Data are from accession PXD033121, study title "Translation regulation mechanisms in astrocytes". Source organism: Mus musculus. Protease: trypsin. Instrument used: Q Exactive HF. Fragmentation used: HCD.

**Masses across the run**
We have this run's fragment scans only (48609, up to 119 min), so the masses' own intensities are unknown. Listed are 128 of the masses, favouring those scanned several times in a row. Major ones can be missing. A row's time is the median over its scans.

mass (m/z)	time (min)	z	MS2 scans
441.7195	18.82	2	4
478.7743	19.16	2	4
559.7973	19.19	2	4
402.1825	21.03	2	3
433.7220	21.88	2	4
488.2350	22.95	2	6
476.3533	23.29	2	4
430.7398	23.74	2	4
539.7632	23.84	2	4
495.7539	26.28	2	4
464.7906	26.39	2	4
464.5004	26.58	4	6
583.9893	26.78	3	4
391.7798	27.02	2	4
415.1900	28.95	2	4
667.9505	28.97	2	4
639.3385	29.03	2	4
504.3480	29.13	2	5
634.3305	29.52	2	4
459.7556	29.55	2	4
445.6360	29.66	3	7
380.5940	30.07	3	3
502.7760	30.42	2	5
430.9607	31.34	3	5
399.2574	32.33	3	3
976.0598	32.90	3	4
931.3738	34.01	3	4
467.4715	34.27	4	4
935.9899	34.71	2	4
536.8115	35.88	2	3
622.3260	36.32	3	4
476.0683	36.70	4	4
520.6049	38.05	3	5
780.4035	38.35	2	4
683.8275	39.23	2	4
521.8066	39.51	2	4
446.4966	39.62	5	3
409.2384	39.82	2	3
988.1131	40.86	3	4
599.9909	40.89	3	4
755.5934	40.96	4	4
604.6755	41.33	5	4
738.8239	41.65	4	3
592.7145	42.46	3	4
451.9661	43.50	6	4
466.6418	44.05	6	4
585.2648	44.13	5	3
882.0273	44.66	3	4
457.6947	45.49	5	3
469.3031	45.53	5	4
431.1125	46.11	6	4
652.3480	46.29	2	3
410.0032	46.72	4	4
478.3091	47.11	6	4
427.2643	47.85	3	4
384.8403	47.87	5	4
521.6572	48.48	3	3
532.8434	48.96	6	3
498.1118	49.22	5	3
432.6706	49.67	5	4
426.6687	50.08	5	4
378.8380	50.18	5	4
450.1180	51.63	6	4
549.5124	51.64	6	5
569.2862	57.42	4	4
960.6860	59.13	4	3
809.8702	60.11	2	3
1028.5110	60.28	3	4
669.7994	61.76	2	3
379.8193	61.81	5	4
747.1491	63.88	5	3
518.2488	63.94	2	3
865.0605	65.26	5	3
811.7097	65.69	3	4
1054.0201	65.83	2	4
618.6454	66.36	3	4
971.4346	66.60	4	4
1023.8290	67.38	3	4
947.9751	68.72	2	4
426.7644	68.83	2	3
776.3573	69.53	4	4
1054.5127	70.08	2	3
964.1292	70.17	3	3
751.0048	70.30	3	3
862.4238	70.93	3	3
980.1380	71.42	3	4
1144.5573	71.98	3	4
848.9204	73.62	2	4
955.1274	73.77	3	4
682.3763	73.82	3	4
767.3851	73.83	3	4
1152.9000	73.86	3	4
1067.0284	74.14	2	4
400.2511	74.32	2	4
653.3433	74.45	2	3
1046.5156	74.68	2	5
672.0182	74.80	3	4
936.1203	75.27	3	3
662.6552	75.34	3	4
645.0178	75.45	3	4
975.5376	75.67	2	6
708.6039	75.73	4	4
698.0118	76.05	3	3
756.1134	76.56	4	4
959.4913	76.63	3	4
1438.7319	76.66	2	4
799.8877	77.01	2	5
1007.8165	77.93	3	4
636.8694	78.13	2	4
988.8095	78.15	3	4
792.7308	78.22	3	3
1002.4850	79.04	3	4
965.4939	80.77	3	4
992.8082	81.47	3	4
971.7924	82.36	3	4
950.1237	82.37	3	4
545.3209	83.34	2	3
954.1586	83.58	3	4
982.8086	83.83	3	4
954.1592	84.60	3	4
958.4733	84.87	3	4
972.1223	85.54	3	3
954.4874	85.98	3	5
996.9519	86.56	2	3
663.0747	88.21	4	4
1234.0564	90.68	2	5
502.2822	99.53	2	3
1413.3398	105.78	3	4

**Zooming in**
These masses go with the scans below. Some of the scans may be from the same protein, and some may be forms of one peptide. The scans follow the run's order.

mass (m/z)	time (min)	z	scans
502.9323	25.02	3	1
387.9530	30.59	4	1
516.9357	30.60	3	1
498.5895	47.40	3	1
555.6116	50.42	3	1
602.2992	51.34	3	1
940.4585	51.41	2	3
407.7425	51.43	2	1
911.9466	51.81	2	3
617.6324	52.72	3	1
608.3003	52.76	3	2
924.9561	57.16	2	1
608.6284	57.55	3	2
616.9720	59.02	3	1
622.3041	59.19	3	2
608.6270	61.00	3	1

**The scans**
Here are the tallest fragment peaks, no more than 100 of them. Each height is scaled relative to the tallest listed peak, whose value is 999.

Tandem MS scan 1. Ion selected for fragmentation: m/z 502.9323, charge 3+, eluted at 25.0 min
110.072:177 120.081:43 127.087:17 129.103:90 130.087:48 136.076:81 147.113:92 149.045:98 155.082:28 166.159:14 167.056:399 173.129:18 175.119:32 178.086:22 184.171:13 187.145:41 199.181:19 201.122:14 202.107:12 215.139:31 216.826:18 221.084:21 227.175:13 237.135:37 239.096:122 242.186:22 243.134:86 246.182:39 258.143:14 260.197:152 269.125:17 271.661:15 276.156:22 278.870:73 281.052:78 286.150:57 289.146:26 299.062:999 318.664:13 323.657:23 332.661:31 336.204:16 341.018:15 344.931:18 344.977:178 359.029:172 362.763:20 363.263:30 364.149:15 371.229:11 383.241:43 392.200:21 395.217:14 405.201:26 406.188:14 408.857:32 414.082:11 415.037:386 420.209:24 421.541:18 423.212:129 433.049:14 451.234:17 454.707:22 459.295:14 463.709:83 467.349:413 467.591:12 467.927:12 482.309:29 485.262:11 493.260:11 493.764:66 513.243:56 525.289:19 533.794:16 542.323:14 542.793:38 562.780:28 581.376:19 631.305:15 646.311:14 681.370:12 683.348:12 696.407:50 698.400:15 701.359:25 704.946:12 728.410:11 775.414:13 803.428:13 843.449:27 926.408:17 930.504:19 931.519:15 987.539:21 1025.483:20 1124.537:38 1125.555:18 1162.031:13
ID: ERHPGSFDVVHVK [0.99]
Source protein: Small ribosomal subunit protein eS4 (Rps4x, P62702)
Matched peaks:
imm H	110.072
imm F	120.081
y1-18	129.103
y1-17	130.087
y1	147.113
y2	246.182
b2-17	269.125
b2	286.150
b5(2+)	289.146
b6-18(2+)	323.657
b6(2+)	332.661
internal VVH	336.204
y3	383.241
a3	395.217
b3-18	405.201
b7(2+)	406.188
b3	423.212
b8-18(2+)	454.707
b8(2+)	463.709
y4	482.309
y9-18(2+)	485.262
b9(2+)	513.243
y10-18(2+)	533.794
y10(2+)	542.793
b10(2+)	562.780
y5	581.376
b11(2+)	631.305
b6-18	646.311
y6	696.407
b8	926.408
y8	930.504
y9	987.539
b9	1025.483
b10	1124.537

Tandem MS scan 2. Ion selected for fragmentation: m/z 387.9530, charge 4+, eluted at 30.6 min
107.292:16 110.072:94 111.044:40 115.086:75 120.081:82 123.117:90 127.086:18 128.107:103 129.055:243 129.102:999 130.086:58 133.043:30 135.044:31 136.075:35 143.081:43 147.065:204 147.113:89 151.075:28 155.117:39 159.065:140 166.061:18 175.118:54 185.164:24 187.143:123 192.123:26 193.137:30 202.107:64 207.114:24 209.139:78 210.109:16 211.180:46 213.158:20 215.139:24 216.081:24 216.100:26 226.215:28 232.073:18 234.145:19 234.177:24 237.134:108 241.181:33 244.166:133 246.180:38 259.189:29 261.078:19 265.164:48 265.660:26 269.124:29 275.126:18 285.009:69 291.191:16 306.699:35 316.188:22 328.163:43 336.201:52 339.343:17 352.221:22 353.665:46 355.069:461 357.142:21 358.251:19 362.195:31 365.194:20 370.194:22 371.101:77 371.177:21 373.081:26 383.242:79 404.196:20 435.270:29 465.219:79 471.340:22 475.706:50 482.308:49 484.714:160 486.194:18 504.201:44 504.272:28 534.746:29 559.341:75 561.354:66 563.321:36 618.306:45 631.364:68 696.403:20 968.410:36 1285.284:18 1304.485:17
ID: [+42.0106]-ERHPGSFDVVHVK [0.50]
Source protein: Small ribosomal subunit protein eS4 (Rps4x, P62702), if the peptide is right
Matched peaks:
imm H	110.072
imm F	120.081
y1-18	129.102
y1-17	130.086
y1	147.113
y3(2+)	192.123
y2	246.180
y5(2+)	291.191
b2	328.163
b6(2+)	353.665
y10(3+)	362.195
y3	383.242
b3	465.219
b8-18(2+)	475.706
y4	482.308
b8(2+)	484.714
y6	696.403

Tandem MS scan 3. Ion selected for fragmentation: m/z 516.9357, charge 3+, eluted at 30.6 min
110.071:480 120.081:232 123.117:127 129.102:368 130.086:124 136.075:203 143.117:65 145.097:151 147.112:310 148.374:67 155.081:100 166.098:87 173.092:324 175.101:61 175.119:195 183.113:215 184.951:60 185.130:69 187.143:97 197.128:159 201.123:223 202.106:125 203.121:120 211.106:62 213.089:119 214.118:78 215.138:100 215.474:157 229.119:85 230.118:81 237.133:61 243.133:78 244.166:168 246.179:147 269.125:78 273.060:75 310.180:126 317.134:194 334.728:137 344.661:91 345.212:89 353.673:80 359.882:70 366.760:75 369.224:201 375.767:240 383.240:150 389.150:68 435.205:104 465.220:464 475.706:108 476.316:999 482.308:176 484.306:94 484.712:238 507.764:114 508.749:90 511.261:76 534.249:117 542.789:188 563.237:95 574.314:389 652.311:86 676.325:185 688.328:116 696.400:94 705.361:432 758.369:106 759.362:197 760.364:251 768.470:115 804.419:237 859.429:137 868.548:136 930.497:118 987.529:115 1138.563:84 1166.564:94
ID: no peptide assigned

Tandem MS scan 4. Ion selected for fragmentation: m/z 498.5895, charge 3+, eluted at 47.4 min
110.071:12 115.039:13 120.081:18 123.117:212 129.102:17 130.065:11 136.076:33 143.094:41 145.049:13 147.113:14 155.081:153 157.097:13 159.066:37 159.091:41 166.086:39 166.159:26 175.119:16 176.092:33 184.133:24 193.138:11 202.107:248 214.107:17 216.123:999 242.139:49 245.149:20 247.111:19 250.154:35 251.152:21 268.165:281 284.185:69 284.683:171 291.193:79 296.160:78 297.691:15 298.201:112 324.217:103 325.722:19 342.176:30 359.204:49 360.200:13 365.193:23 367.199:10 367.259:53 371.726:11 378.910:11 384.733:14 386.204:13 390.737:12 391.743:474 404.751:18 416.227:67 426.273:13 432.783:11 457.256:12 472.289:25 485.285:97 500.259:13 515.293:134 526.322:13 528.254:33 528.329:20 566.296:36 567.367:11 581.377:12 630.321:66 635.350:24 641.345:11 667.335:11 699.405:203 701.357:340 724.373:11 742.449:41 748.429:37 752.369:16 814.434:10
ID: IHNYLTWYQQK [0.85]
Source protein: LC protein (LC, A0A0C6EL31)
Matched peaks:
imm H	110.071
y1-18	129.102
imm Y	136.076
y1	147.113
imm W	159.091
b2	251.152
b3	365.193
y3-17	386.204
a4	500.259
b4	528.254
y4	566.296
b5	641.345
b6-18	724.373
y5	752.369

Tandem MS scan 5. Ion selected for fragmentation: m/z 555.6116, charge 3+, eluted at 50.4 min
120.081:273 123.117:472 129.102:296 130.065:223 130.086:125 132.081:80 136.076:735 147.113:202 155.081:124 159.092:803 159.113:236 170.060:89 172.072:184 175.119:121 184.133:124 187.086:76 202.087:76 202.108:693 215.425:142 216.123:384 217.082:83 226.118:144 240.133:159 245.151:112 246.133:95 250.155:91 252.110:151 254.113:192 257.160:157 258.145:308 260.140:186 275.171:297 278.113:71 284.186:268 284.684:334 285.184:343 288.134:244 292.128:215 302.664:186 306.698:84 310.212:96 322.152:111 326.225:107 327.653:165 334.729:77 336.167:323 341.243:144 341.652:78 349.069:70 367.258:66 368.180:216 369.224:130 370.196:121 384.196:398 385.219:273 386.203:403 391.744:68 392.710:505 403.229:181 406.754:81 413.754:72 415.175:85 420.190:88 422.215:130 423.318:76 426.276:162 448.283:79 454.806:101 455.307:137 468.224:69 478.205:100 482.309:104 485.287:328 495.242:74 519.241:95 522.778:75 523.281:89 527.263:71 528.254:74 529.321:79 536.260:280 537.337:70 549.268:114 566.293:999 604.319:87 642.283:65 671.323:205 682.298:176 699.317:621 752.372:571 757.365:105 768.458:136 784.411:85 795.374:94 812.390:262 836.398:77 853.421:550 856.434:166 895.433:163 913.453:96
Compared with scan 4, this peptide measures about 171.07 Da heavier. Recurring here: scan 4's y1, y4 and y5. Moved by the same mass: scan 4's b2 to 422.215 (b4 here), b3 to 536.260 (b5 here), b4 to 699.317 (b6 here).
ID: GNIHNYLTWYQQK [0.99]
Source protein: LC protein (LC, A0A0C6EL31)
Matched peaks:
y1-18	129.102
y1-17	130.086
imm Y	136.076
y1	147.113
imm W	159.092
b2	172.072
a3	257.160
y2-17	258.145
y2	275.171
b6-17(2+)	341.652
y5-17(2+)	368.180
y3-18	385.219
y3-17	386.203
y3	403.229
internal HNY	415.175
internal YQQ	420.190
b4	422.215
internal WYQ	478.205
internal IHNY	528.254
b5	536.260
y4-17	549.268
y4	566.293
a6	671.323
b6-17	682.298
b6	699.317
y5	752.372
b7-17	795.374
y6-17	836.398
y6	853.421
b8	913.453

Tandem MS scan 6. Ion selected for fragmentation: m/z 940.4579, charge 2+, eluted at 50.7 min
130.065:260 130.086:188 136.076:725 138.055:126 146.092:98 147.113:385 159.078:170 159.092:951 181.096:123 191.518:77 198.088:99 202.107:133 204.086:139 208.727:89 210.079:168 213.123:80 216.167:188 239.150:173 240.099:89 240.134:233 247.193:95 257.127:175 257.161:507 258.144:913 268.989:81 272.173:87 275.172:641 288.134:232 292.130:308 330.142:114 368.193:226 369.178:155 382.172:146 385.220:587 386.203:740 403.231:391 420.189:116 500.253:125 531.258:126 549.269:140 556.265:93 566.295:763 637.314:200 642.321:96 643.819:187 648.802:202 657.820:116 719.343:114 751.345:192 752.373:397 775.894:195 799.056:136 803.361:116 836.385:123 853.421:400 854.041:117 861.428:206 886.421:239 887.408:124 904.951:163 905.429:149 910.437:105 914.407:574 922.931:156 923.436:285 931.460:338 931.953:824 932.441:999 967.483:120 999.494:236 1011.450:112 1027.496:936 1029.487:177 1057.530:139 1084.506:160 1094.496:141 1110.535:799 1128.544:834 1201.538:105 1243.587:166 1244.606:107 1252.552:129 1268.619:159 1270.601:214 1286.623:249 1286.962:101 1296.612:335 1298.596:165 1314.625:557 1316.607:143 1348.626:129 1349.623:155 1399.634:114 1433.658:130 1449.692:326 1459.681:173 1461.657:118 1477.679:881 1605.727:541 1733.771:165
Against scan 5, the neutral mass is about 215.09 Da heavier. The peaks in common include scan 5's y1, y2, y3, y4, y5 and y6. Moved by the same mass: scan 5's b4 to 637.314 (b6 here), b5 to 751.345 (b7 here), b6 to 914.407 (b8 here), b8 to 1128.544 (b10 here).
ID: ASGNIH[+57.0215]NYLTWYQQK [0.75]
Source protein: LC protein (LC, A0A0C6EL31), if the peptide is right
Matched peaks:
y1-17	130.086
imm Y	136.076
y1	147.113
b2	159.078
imm W	159.092
b3-18	198.088
internal QQ	257.127
y2-18	257.161
y2-17	258.144
y2	275.172
internal TW	288.134
internal YQ	292.130
b4	330.142
y3-18	385.220
y3-17	386.203
y3	403.231
internal YQQ	420.189
y4-17	549.269
b10-17(2+)	556.265
y4	566.295
b6	637.314
b11-18(2+)	648.802
b11(2+)	657.820
y10(2+)	719.343
b7	751.345
y5	752.373
y11(2+)	775.894
b13(2+)	803.361
y6-17	836.385
y6	853.421
y13(2+)	861.428
a8	886.421
y14(2+)	904.951
b8	914.407
p-18(2+)	931.460
p-17(2+)	931.953
b9	1027.496
b10-18	1110.535
b10	1128.544
y9	1243.587
a11	1286.623
b11-18	1296.612
b11	1314.625
a12	1449.692
b12-18	1459.681
b12	1477.679
b13	1605.727
b14	1733.771

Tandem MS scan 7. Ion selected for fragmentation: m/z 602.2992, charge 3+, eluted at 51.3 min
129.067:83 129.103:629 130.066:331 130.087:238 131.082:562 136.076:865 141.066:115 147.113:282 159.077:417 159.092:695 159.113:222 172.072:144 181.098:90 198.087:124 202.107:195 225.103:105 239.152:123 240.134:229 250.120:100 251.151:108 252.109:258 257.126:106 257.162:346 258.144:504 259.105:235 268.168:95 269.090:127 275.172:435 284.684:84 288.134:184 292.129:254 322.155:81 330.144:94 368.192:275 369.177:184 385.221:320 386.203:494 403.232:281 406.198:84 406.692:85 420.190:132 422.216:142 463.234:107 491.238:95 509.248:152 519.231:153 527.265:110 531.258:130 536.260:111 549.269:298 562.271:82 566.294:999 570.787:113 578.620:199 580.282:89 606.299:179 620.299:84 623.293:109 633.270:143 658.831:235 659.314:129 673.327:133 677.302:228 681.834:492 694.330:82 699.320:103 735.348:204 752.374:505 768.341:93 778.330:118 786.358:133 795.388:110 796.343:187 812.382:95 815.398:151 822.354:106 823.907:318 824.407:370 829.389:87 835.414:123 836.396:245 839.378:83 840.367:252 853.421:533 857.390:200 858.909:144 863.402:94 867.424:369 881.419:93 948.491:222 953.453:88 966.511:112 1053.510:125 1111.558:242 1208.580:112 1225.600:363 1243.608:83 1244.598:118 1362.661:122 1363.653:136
ID: ASGNIHNYLT[-18.0106]WYQQK [0.40]
Source protein: LC protein (LC, A0A0C6EL31), if the peptide is right
Matched peaks:
y1-18	129.103
y1-17	130.087
a2	131.082
imm Y	136.076
b2-18	141.066
y1	147.113
b2	159.077
imm W	159.092
internal GN	172.072
b3-18	198.087
internal IH	251.151
internal HN	252.109
internal QQ	257.126
y2-18	257.162
y2-17	258.144
internal SGN	259.105
y2	275.172
internal YQ	292.129
b4	330.144
y3-18	385.221
y3-17	386.203
y3	403.232
b8-18(2+)	420.190
internal GNIH	422.216
b10(2+)	527.265
y4-17	549.269
b6-18	562.271
y4	566.294
y14(3+)	578.620
b6	580.282
b11(2+)	620.299
y10-17(2+)	673.327
b7-17	677.302
y10(2+)	681.834
b7	694.330
y5-17	735.348
y5	752.374
y13-17(2+)	815.398
y13(2+)	823.907
y13(2+) iso1	824.407
y6	835.414
b8-18	839.378
b8-17	840.367
b8	857.390
y14-17(2+)	858.909
y14(2+)	867.424
y7	948.491
b9-17	953.453
b10	1053.510
y8	1111.558
y9-17	1208.580
y9	1225.600
y10	1362.661
y10 iso1	1363.653

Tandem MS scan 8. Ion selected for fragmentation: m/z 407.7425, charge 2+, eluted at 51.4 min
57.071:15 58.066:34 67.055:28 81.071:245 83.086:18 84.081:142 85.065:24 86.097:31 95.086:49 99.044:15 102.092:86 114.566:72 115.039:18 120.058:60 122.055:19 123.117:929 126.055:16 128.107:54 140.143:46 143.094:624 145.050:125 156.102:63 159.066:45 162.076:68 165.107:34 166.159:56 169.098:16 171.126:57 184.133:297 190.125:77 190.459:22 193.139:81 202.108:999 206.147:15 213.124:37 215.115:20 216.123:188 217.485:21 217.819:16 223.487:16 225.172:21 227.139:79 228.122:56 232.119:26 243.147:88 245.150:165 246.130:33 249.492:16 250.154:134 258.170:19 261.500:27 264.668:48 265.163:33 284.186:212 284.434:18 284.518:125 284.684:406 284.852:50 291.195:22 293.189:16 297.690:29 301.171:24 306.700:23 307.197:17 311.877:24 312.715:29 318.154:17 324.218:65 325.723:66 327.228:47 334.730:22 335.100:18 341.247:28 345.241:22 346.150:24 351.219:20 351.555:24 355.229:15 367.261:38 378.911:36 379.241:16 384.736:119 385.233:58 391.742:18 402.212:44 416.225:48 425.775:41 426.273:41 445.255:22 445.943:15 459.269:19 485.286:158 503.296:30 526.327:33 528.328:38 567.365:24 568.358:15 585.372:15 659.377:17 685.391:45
ID: no confident match

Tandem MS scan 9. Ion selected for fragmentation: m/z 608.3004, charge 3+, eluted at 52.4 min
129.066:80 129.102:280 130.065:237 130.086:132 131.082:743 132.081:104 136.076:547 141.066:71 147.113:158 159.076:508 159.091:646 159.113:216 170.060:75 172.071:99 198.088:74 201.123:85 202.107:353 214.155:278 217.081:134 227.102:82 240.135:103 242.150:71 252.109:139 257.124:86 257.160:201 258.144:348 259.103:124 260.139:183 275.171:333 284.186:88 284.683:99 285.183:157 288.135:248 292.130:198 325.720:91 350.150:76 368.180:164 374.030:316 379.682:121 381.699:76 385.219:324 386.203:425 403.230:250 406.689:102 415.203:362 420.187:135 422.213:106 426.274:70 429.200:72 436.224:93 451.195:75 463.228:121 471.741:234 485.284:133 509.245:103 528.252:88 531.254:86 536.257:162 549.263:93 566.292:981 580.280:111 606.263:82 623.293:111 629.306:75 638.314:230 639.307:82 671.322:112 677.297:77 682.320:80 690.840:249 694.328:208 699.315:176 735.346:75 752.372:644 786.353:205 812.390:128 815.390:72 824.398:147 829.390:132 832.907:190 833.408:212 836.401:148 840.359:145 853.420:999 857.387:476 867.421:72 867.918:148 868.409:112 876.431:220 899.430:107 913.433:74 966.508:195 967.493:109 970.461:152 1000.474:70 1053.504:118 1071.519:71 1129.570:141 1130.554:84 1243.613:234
Relative to scan 5, the neutral mass is about 158.07 Da heavier. The peaks in common include scan 5's y1, y2, y3, y4, y5 and y6. Moved by the same mass: scan 5's b4 to 580.280 (b6 here), b5 to 694.328 (b7 here), b6 to 857.387 (b8 here), b8 to 1071.519 (b10 here).
ID: ASGNIHNYLTWYQQK [0.99]
Source protein: LC protein (LC, A0A0C6EL31)
Matched peaks:
y1-18	129.102
y1-17	130.086
a2	131.082
imm Y	136.076
b2-18	141.066
y1	147.113
b2	159.076
imm W	159.091
internal GN	172.071
b3-18	198.088
internal HN	252.109
internal QQ	257.124
y2-18	257.160
y2-17	258.144
internal SGN	259.103
internal TW-28	260.139
y2	275.171
internal TW	288.135
internal YQ	292.130
internal WY	350.150
y5-17(2+)	368.180
y3-18	385.219
y3-17	386.203
y3	403.230
b8-18(2+)	420.187
internal GNIH	422.213
b8(2+)	429.200
internal TWY	451.195
internal IHNY	528.252
b10(2+)	536.257
y4-17	549.263
y4	566.292
b6	580.280
internal WYQQ	606.263
b11(2+)	629.306
b7-17	677.297
y10-17(2+)	682.320
y10(2+)	690.840
b7	694.328
y5-17	735.346
y5	752.372
y13-17(2+)	824.398
a8	829.390
y13(2+)	832.907
y13(2+) iso1	833.408
y6-17	836.401
b8-17	840.359
y6	853.420
b8	857.387
y14-18(2+)	867.421
y14-17(2+)	867.918
y14(2+)	876.431
y7	966.508
b9	970.461
b10-18	1053.504
b10	1071.519
y8	1129.570
y9	1243.613

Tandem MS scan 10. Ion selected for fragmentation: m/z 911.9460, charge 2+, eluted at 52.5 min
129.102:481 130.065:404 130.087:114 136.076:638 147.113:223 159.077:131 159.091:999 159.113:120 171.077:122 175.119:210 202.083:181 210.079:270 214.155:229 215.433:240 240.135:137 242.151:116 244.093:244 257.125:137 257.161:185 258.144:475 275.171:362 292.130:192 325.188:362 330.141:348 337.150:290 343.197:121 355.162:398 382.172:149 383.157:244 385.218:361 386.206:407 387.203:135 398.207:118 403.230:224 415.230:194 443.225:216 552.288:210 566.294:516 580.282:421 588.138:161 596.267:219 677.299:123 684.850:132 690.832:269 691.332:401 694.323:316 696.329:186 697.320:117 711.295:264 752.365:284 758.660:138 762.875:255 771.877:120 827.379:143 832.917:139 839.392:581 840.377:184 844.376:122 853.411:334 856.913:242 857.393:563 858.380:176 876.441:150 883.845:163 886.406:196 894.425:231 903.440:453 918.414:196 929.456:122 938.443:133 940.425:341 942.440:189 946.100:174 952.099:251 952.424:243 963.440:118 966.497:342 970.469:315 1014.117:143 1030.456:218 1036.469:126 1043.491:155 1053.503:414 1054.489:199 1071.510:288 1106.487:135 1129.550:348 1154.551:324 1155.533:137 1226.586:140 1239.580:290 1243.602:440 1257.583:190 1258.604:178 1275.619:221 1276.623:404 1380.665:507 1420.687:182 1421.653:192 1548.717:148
Same neutral mass as scan 9, at another charge and at about the same time. Recurring here: that scan's y5, y6, y7, y8, y9, y10(2+), y13(2+) and y14(2+).
ID: ASGNIHNYLTWYQQK [0.99]
Source protein: LC protein (LC, A0A0C6EL31)
Matched peaks:
y1-18	129.102
y1-17	130.087
imm Y	136.076
y1	147.113
b2	159.077
imm W	159.091
internal QQ	257.125
y2-18	257.161
y2-17	258.144
y2	275.171
internal YQ	292.130
b4	330.141
y3-18	385.218
y3-17	386.206
y3	403.230
a5	415.230
b5	443.225
a6	552.288
y4	566.294
b6	580.282
b7-17	677.299
y10(2+)	690.832
y10(2+) iso1	691.332
b7	694.323
y5	752.365
y13(2+)	832.917
b8-18	839.392
b8-17	840.377
y6	853.411
b8	857.393
y14(2+)	876.441
p-17(2+)	903.440
y7	966.497
b9	970.469
b10-18	1053.503
b10-17	1054.489
b10	1071.510
y8	1129.550
y9-17	1226.586
b11-18	1239.580
y9	1243.602
b11	1257.583
y10	1380.665
b12	1420.687
b13	1548.717

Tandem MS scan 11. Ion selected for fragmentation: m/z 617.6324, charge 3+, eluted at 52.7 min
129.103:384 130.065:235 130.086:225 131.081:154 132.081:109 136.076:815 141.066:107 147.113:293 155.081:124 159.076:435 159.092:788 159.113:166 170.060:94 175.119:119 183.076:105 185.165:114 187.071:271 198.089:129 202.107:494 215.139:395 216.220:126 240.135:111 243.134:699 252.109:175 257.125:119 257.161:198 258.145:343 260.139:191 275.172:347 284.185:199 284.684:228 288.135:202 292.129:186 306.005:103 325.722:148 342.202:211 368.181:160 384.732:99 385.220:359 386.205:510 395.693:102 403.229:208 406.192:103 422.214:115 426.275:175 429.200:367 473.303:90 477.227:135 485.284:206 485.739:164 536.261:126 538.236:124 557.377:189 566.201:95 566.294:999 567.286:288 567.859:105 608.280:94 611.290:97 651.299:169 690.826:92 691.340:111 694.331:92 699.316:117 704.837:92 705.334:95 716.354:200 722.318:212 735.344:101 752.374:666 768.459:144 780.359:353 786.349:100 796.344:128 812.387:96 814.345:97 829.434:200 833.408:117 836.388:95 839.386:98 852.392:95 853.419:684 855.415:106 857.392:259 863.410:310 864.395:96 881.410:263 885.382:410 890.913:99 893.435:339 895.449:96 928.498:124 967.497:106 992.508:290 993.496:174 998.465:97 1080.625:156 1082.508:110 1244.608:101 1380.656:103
ID: none found

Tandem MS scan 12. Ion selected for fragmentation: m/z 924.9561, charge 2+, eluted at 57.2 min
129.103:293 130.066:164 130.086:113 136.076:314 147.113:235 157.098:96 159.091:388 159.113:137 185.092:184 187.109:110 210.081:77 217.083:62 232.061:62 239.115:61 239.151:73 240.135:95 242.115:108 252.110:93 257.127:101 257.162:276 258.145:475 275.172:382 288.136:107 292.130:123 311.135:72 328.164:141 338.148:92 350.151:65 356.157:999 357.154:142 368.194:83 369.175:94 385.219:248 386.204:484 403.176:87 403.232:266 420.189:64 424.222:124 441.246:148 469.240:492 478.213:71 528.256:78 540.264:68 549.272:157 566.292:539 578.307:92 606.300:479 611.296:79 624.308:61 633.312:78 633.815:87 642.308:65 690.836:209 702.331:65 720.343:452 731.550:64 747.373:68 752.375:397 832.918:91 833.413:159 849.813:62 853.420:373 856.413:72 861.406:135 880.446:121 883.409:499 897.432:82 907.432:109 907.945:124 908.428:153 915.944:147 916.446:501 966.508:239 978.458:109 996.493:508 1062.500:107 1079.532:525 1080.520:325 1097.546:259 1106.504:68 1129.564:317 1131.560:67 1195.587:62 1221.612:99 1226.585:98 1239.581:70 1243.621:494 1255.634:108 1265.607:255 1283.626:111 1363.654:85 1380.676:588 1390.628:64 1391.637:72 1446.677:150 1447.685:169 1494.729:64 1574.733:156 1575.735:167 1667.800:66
Relative to scan 9, this peptide measures about 26.02 Da heavier. The peaks in common include scan 9's y4, y5, y6, y7, y8, y9, y10(2+) and y13(2+). Moved by the same mass: that scan's b2 to 185.092, b6 to 606.300, b7 to 720.343, b8 to 883.409, b9 to 996.493.
ID: [+26.0157]-ASGNIHNYLTWYQQK [0.85]
Source protein: LC protein (LC, A0A0C6EL31)
Matched peaks:
y1-18	129.103
y1-17	130.086
imm Y	136.076
y1	147.113
a2	157.098
imm W	159.091
b2	185.092
b3	242.115
internal HN	252.110
internal QQ	257.127
y2-18	257.162
y2-17	258.145
y2	275.172
internal TW	288.136
internal YQ	292.130
a4	328.164
b4-18	338.148
internal WY	350.151
b4	356.157
y3-18	385.219
y3-17	386.204
y3	403.232
internal YQQ	420.189
a5	441.246
b5	469.240
internal WYQ	478.213
internal IHNY	528.256
b10-18(2+)	540.264
b10(2+)	549.272
y4	566.292
a6	578.307
b6	606.300
b11-18(2+)	633.312
b11-18(2+) iso1	633.815
b11(2+)	642.308
y10(2+)	690.836
b7-18	702.331
b7	720.343
y11(2+)	747.373
y5	752.375
y13(2+)	832.918
y13(2+) iso1	833.413
y6	853.420
b8	883.409
p-18(2+)	915.944
p-17(2+)	916.446
y7	966.508
b9	996.493
b10-18	1079.532
b10-17	1080.520
b10	1097.546
y8	1129.564
y9-17	1226.585
y9	1243.621
b11-18	1265.607
b11	1283.626
y10-17	1363.654
y10	1380.676
b12	1446.677
b12 iso1	1447.685
b13	1574.733
b13 iso1	1575.735

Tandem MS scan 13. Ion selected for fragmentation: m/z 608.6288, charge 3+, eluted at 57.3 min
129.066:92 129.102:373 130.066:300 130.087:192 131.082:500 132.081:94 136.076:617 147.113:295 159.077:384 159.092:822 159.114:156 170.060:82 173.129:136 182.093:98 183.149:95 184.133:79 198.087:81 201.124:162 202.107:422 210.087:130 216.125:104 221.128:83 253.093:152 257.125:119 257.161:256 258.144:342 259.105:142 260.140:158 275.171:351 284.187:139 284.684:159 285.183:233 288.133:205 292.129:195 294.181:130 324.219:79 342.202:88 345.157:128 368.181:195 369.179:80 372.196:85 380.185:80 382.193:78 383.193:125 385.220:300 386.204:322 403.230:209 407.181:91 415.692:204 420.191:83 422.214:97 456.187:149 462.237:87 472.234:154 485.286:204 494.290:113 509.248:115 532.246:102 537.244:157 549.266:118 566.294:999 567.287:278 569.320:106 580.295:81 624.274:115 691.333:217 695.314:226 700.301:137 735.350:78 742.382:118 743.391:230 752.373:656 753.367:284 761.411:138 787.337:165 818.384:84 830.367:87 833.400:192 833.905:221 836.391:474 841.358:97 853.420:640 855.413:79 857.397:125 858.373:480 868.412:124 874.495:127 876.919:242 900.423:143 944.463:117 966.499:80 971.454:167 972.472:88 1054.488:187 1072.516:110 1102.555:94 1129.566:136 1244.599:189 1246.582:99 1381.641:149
Compared with scan 9, this peptide measures about 0.99 Da heavier. The peaks in common include that scan's y1, y2, y3, y4, y5, y6, y7 and y8. Moved by the same mass: that scan's b7 to 695.314, b8 to 858.373, b9 to 971.454, b10 to 1072.516, y9 to 1244.599.
ID: ASGNIHN[+0.9840]YLTWYQQK [0.98]
Source protein: LC protein (LC, A0A0C6EL31)
Matched peaks:
y1-18	129.102
y1-17	130.087
a2	131.082
imm Y	136.076
y1	147.113
b2	159.077
imm W	159.092
b3-18	198.087
internal HN[+0.9840]	253.093
internal QQ	257.125
y2-18	257.161
y2-17	258.144
internal SGN	259.105
internal TW-28	260.140
y2	275.171
internal TW	288.133
internal YQ	292.129
y5-17(2+)	368.181
y3-18	385.220
y3-17	386.204
y3	403.230
internal YQQ	420.191
internal GNIH	422.214
y4-17	549.266
y4	566.294
y10(2+)	691.333
b7	695.314
y5-17	735.350
y5	752.373
y13(2+)	833.400
y13(2+) iso1	833.905
y6-17	836.391
y6	853.420
b8	858.373
y14-17(2+)	868.412
y14(2+)	876.919
y7	966.499
b9	971.454
b10-18	1054.488
b10	1072.516
y8	1129.566
y9	1244.599
y10	1381.641

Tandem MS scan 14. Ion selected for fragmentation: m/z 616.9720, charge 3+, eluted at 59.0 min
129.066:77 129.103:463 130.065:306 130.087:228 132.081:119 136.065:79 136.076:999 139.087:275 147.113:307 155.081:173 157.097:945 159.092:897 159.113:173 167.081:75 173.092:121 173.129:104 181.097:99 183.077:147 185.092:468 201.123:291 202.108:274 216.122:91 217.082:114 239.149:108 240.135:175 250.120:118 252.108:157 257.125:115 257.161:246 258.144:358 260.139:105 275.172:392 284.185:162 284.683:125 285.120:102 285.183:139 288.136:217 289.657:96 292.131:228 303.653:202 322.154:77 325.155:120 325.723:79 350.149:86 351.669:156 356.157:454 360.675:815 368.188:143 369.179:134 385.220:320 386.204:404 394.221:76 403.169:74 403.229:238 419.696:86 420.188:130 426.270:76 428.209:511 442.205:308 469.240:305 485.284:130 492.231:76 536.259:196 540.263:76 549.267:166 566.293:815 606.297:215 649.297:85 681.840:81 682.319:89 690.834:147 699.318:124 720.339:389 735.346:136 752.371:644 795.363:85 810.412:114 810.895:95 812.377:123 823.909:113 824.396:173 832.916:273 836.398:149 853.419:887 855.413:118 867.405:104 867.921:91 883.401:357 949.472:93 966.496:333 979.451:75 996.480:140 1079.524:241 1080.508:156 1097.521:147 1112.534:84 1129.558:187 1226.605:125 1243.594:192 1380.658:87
The same neutral mass as scan 12, in a different charge state, but 2 min later. Shared peaks include scan 12's y5, y6, y7, y8, y9, y10, y10(2+) and y13(2+).
ID: [+26.0157]-ASGNIHNYLTWYQQK [0.75]
Source protein: LC protein (LC, A0A0C6EL31), if the peptide is right
Matched peaks:
y1-18	129.103
y1-17	130.087
imm Y	136.076
y1	147.113
a2	157.097
imm W	159.092
b2-18	167.081
b2	185.092
internal HN	252.108
internal QQ	257.125
y2-18	257.161
y2-17	258.144
internal TW-28	260.139
y2	275.172
internal TW	288.136
internal YQ	292.131
b6(2+)	303.653
internal WY-28	322.154
internal WY	350.149
b7-18(2+)	351.669
b4	356.157
b7(2+)	360.675
y3-18	385.220
y3-17	386.204
y3	403.229
internal YQQ	420.188
b8(2+)	442.205
b5	469.240
b10-18(2+)	540.263
b10(2+)	549.267
y4	566.293
b6	606.297
y10-18(2+)	681.840
y10-17(2+)	682.319
y10(2+)	690.834
b7	720.339
y5-17	735.346
y5	752.371
y13-18(2+)	823.909
y13-17(2+)	824.396
y13(2+)	832.916
y6-17	836.398
y6	853.419
a8	855.413
y14-17(2+)	867.921
b8	883.401
y7-17	949.472
y7	966.496
b9-17	979.451
b9	996.480
b10-18	1079.524
b10-17	1080.508
b10	1097.521
y8-17	1112.534
y8	1129.558
y9	1243.594
y10	1380.658

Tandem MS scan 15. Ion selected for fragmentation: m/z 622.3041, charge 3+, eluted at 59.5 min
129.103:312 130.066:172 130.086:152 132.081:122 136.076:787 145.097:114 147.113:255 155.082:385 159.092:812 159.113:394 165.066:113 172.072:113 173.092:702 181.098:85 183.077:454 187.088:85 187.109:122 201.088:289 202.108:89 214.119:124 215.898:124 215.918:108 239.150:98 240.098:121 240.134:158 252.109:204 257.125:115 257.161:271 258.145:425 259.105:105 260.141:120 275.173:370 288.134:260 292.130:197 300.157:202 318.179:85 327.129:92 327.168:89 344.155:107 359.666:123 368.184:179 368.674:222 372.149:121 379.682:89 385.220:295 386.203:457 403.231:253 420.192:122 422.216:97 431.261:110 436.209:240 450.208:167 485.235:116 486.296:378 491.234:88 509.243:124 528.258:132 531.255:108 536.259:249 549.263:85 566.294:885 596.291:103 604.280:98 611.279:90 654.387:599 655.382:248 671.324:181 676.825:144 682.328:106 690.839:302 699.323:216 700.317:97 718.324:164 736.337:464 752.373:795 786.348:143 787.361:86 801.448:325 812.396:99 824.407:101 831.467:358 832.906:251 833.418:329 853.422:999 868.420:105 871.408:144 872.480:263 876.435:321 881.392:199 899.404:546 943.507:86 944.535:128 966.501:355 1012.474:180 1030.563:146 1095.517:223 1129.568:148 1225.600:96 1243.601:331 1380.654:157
Compared with scan 9, this peptide measures about 42.01 Da heavier. The peaks in common include scan 9's y5, y6, y7, y8, y9, y10(2+), y13(2+) and y14(2+). Shifted by that mass, divided by the ion's charge: scan 9's b2 to 201.088, b7 to 736.337, b8 to 899.404, b8(2+) to 450.208, b9 to 1012.474.
ID: [+42.0106]-ASGNIHNYLTWYQQK [0.85]
Source protein: LC protein (LC, A0A0C6EL31)
Matched peaks:
y1-18	129.103
y1-17	130.086
imm Y	136.076
y1	147.113
imm W	159.092
internal GN	172.072
a2	173.092
b2-18	183.077
b2	201.088
b3-18	240.098
internal HN	252.109
internal QQ	257.125
y2-18	257.161
y2-17	258.145
internal SGN	259.105
internal TW-28	260.141
y2	275.173
internal TW	288.134
internal YQ	292.130
a4	344.155
b7-18(2+)	359.666
b7(2+)	368.674
b4	372.149
y3-18	385.220
y3-17	386.203
y3	403.231
internal GNIH	422.216
b8(2+)	450.208
b5	485.235
internal IHNY	528.258
y4-17	549.263
y4	566.294
b6-18	604.280
y10-17(2+)	682.328
y10(2+)	690.839
b7-18	718.324
b7	736.337
y5	752.373
b13-17(2+)	787.361
y13-17(2+)	824.407
y13(2+)	832.906
y6	853.422
a8	871.408
y14(2+)	876.435
b8-18	881.392
b8	899.404
y7	966.501
b9	1012.474
b10-18	1095.517
y8	1129.568
y9-18	1225.600
y9	1243.601
y10	1380.654

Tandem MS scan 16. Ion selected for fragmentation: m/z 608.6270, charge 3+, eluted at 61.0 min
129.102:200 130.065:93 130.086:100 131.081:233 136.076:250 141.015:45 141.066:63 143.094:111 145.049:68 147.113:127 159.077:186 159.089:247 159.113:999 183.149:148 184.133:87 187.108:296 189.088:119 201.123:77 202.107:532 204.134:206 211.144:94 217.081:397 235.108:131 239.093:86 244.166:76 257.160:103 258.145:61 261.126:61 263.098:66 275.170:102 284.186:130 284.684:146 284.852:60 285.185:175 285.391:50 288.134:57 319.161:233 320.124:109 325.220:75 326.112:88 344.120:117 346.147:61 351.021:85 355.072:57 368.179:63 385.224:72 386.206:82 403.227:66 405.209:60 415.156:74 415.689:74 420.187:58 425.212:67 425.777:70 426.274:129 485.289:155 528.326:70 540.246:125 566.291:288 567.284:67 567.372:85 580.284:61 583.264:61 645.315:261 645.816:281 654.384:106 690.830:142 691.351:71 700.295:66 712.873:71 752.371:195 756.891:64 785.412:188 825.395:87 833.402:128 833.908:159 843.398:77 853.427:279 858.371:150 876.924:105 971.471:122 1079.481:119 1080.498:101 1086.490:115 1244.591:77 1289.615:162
Same precursor as scan 13, but 4 min later. Shared peaks include that scan's y2, y3, y4, y5, y6, y9, y13(2+) and y14(2+).
ID: ASGNIHN[+0.9840]YLTWYQQK [0.85]; else ASGN[+0.9840]IHNYLTWYQQK [0.10]
These differ only in where the modification sits.
Source protein: LC protein (LC, A0A0C6EL31)
Matched peaks (best match):
y1-18	129.102
y1-17	130.086
a2	131.081
imm Y	136.076
b2-18	141.066
y1	147.113
b2	159.077
imm W	159.089
y2-18	257.160
y2-17	258.145
y2	275.170
y5-17(2+)	368.179
y3-17	386.206
y3	403.227
internal YQQ	420.187
b5-18	425.212
y4	566.291
b6	580.284
y5	752.371
y13(2+)	833.402
y13(2+) iso1	833.908
y6	853.427
b8	858.371
y14(2+)	876.924
b9	971.471
y9	1244.591

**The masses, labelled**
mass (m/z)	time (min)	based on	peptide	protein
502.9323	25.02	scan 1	ERHPGSFDVVHVK	Rps4x
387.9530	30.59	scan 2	[+42.0106]-ERHPGSFDVVHVK (only a guess)	Rps4x, if the peptide is right
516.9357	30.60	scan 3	unlabelled	-
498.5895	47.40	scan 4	IHNYLTWYQQK	LC protein (A0A0C6EL31)
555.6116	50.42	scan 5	GNIHNYLTWYQQK	LC protein (A0A0C6EL31)
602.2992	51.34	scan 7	ASGNIHNYLT[-18.0106]WYQQK (only a guess)	LC protein (A0A0C6EL31), if the peptide is right
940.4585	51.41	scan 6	ASGNIH[+57.0215]NYLTWYQQK (uncertain)	LC protein (A0A0C6EL31), if the peptide is right
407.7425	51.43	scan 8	unlabelled	-
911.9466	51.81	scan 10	ASGNIHNYLTWYQQK	LC protein (A0A0C6EL31)
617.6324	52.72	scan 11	unlabelled	-
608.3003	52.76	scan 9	ASGNIHNYLTWYQQK	LC protein (A0A0C6EL31)
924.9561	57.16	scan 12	[+26.0157]-ASGNIHNYLTWYQQK	LC protein (A0A0C6EL31)
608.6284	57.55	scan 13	ASGNIHN[+0.9840]YLTWYQQK	LC protein (A0A0C6EL31)
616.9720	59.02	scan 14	[+26.0157]-ASGNIHNYLTWYQQK (uncertain)	LC protein (A0A0C6EL31), if the peptide is right
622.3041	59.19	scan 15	[+42.0106]-ASGNIHNYLTWYQQK	LC protein (A0A0C6EL31)
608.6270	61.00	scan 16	ASGNIHN[+0.9840]YLTWYQQK (site uncertain)	LC protein (A0A0C6EL31)

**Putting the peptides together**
- Scans 4, 5, 9, 10, 12, 13, 15 and 16: 3 peptides of LC protein (LC, A0A0C6EL31). These scans cover residues 45-59 of its 234 residues. Scans 6, 7 and 14 may belong here too.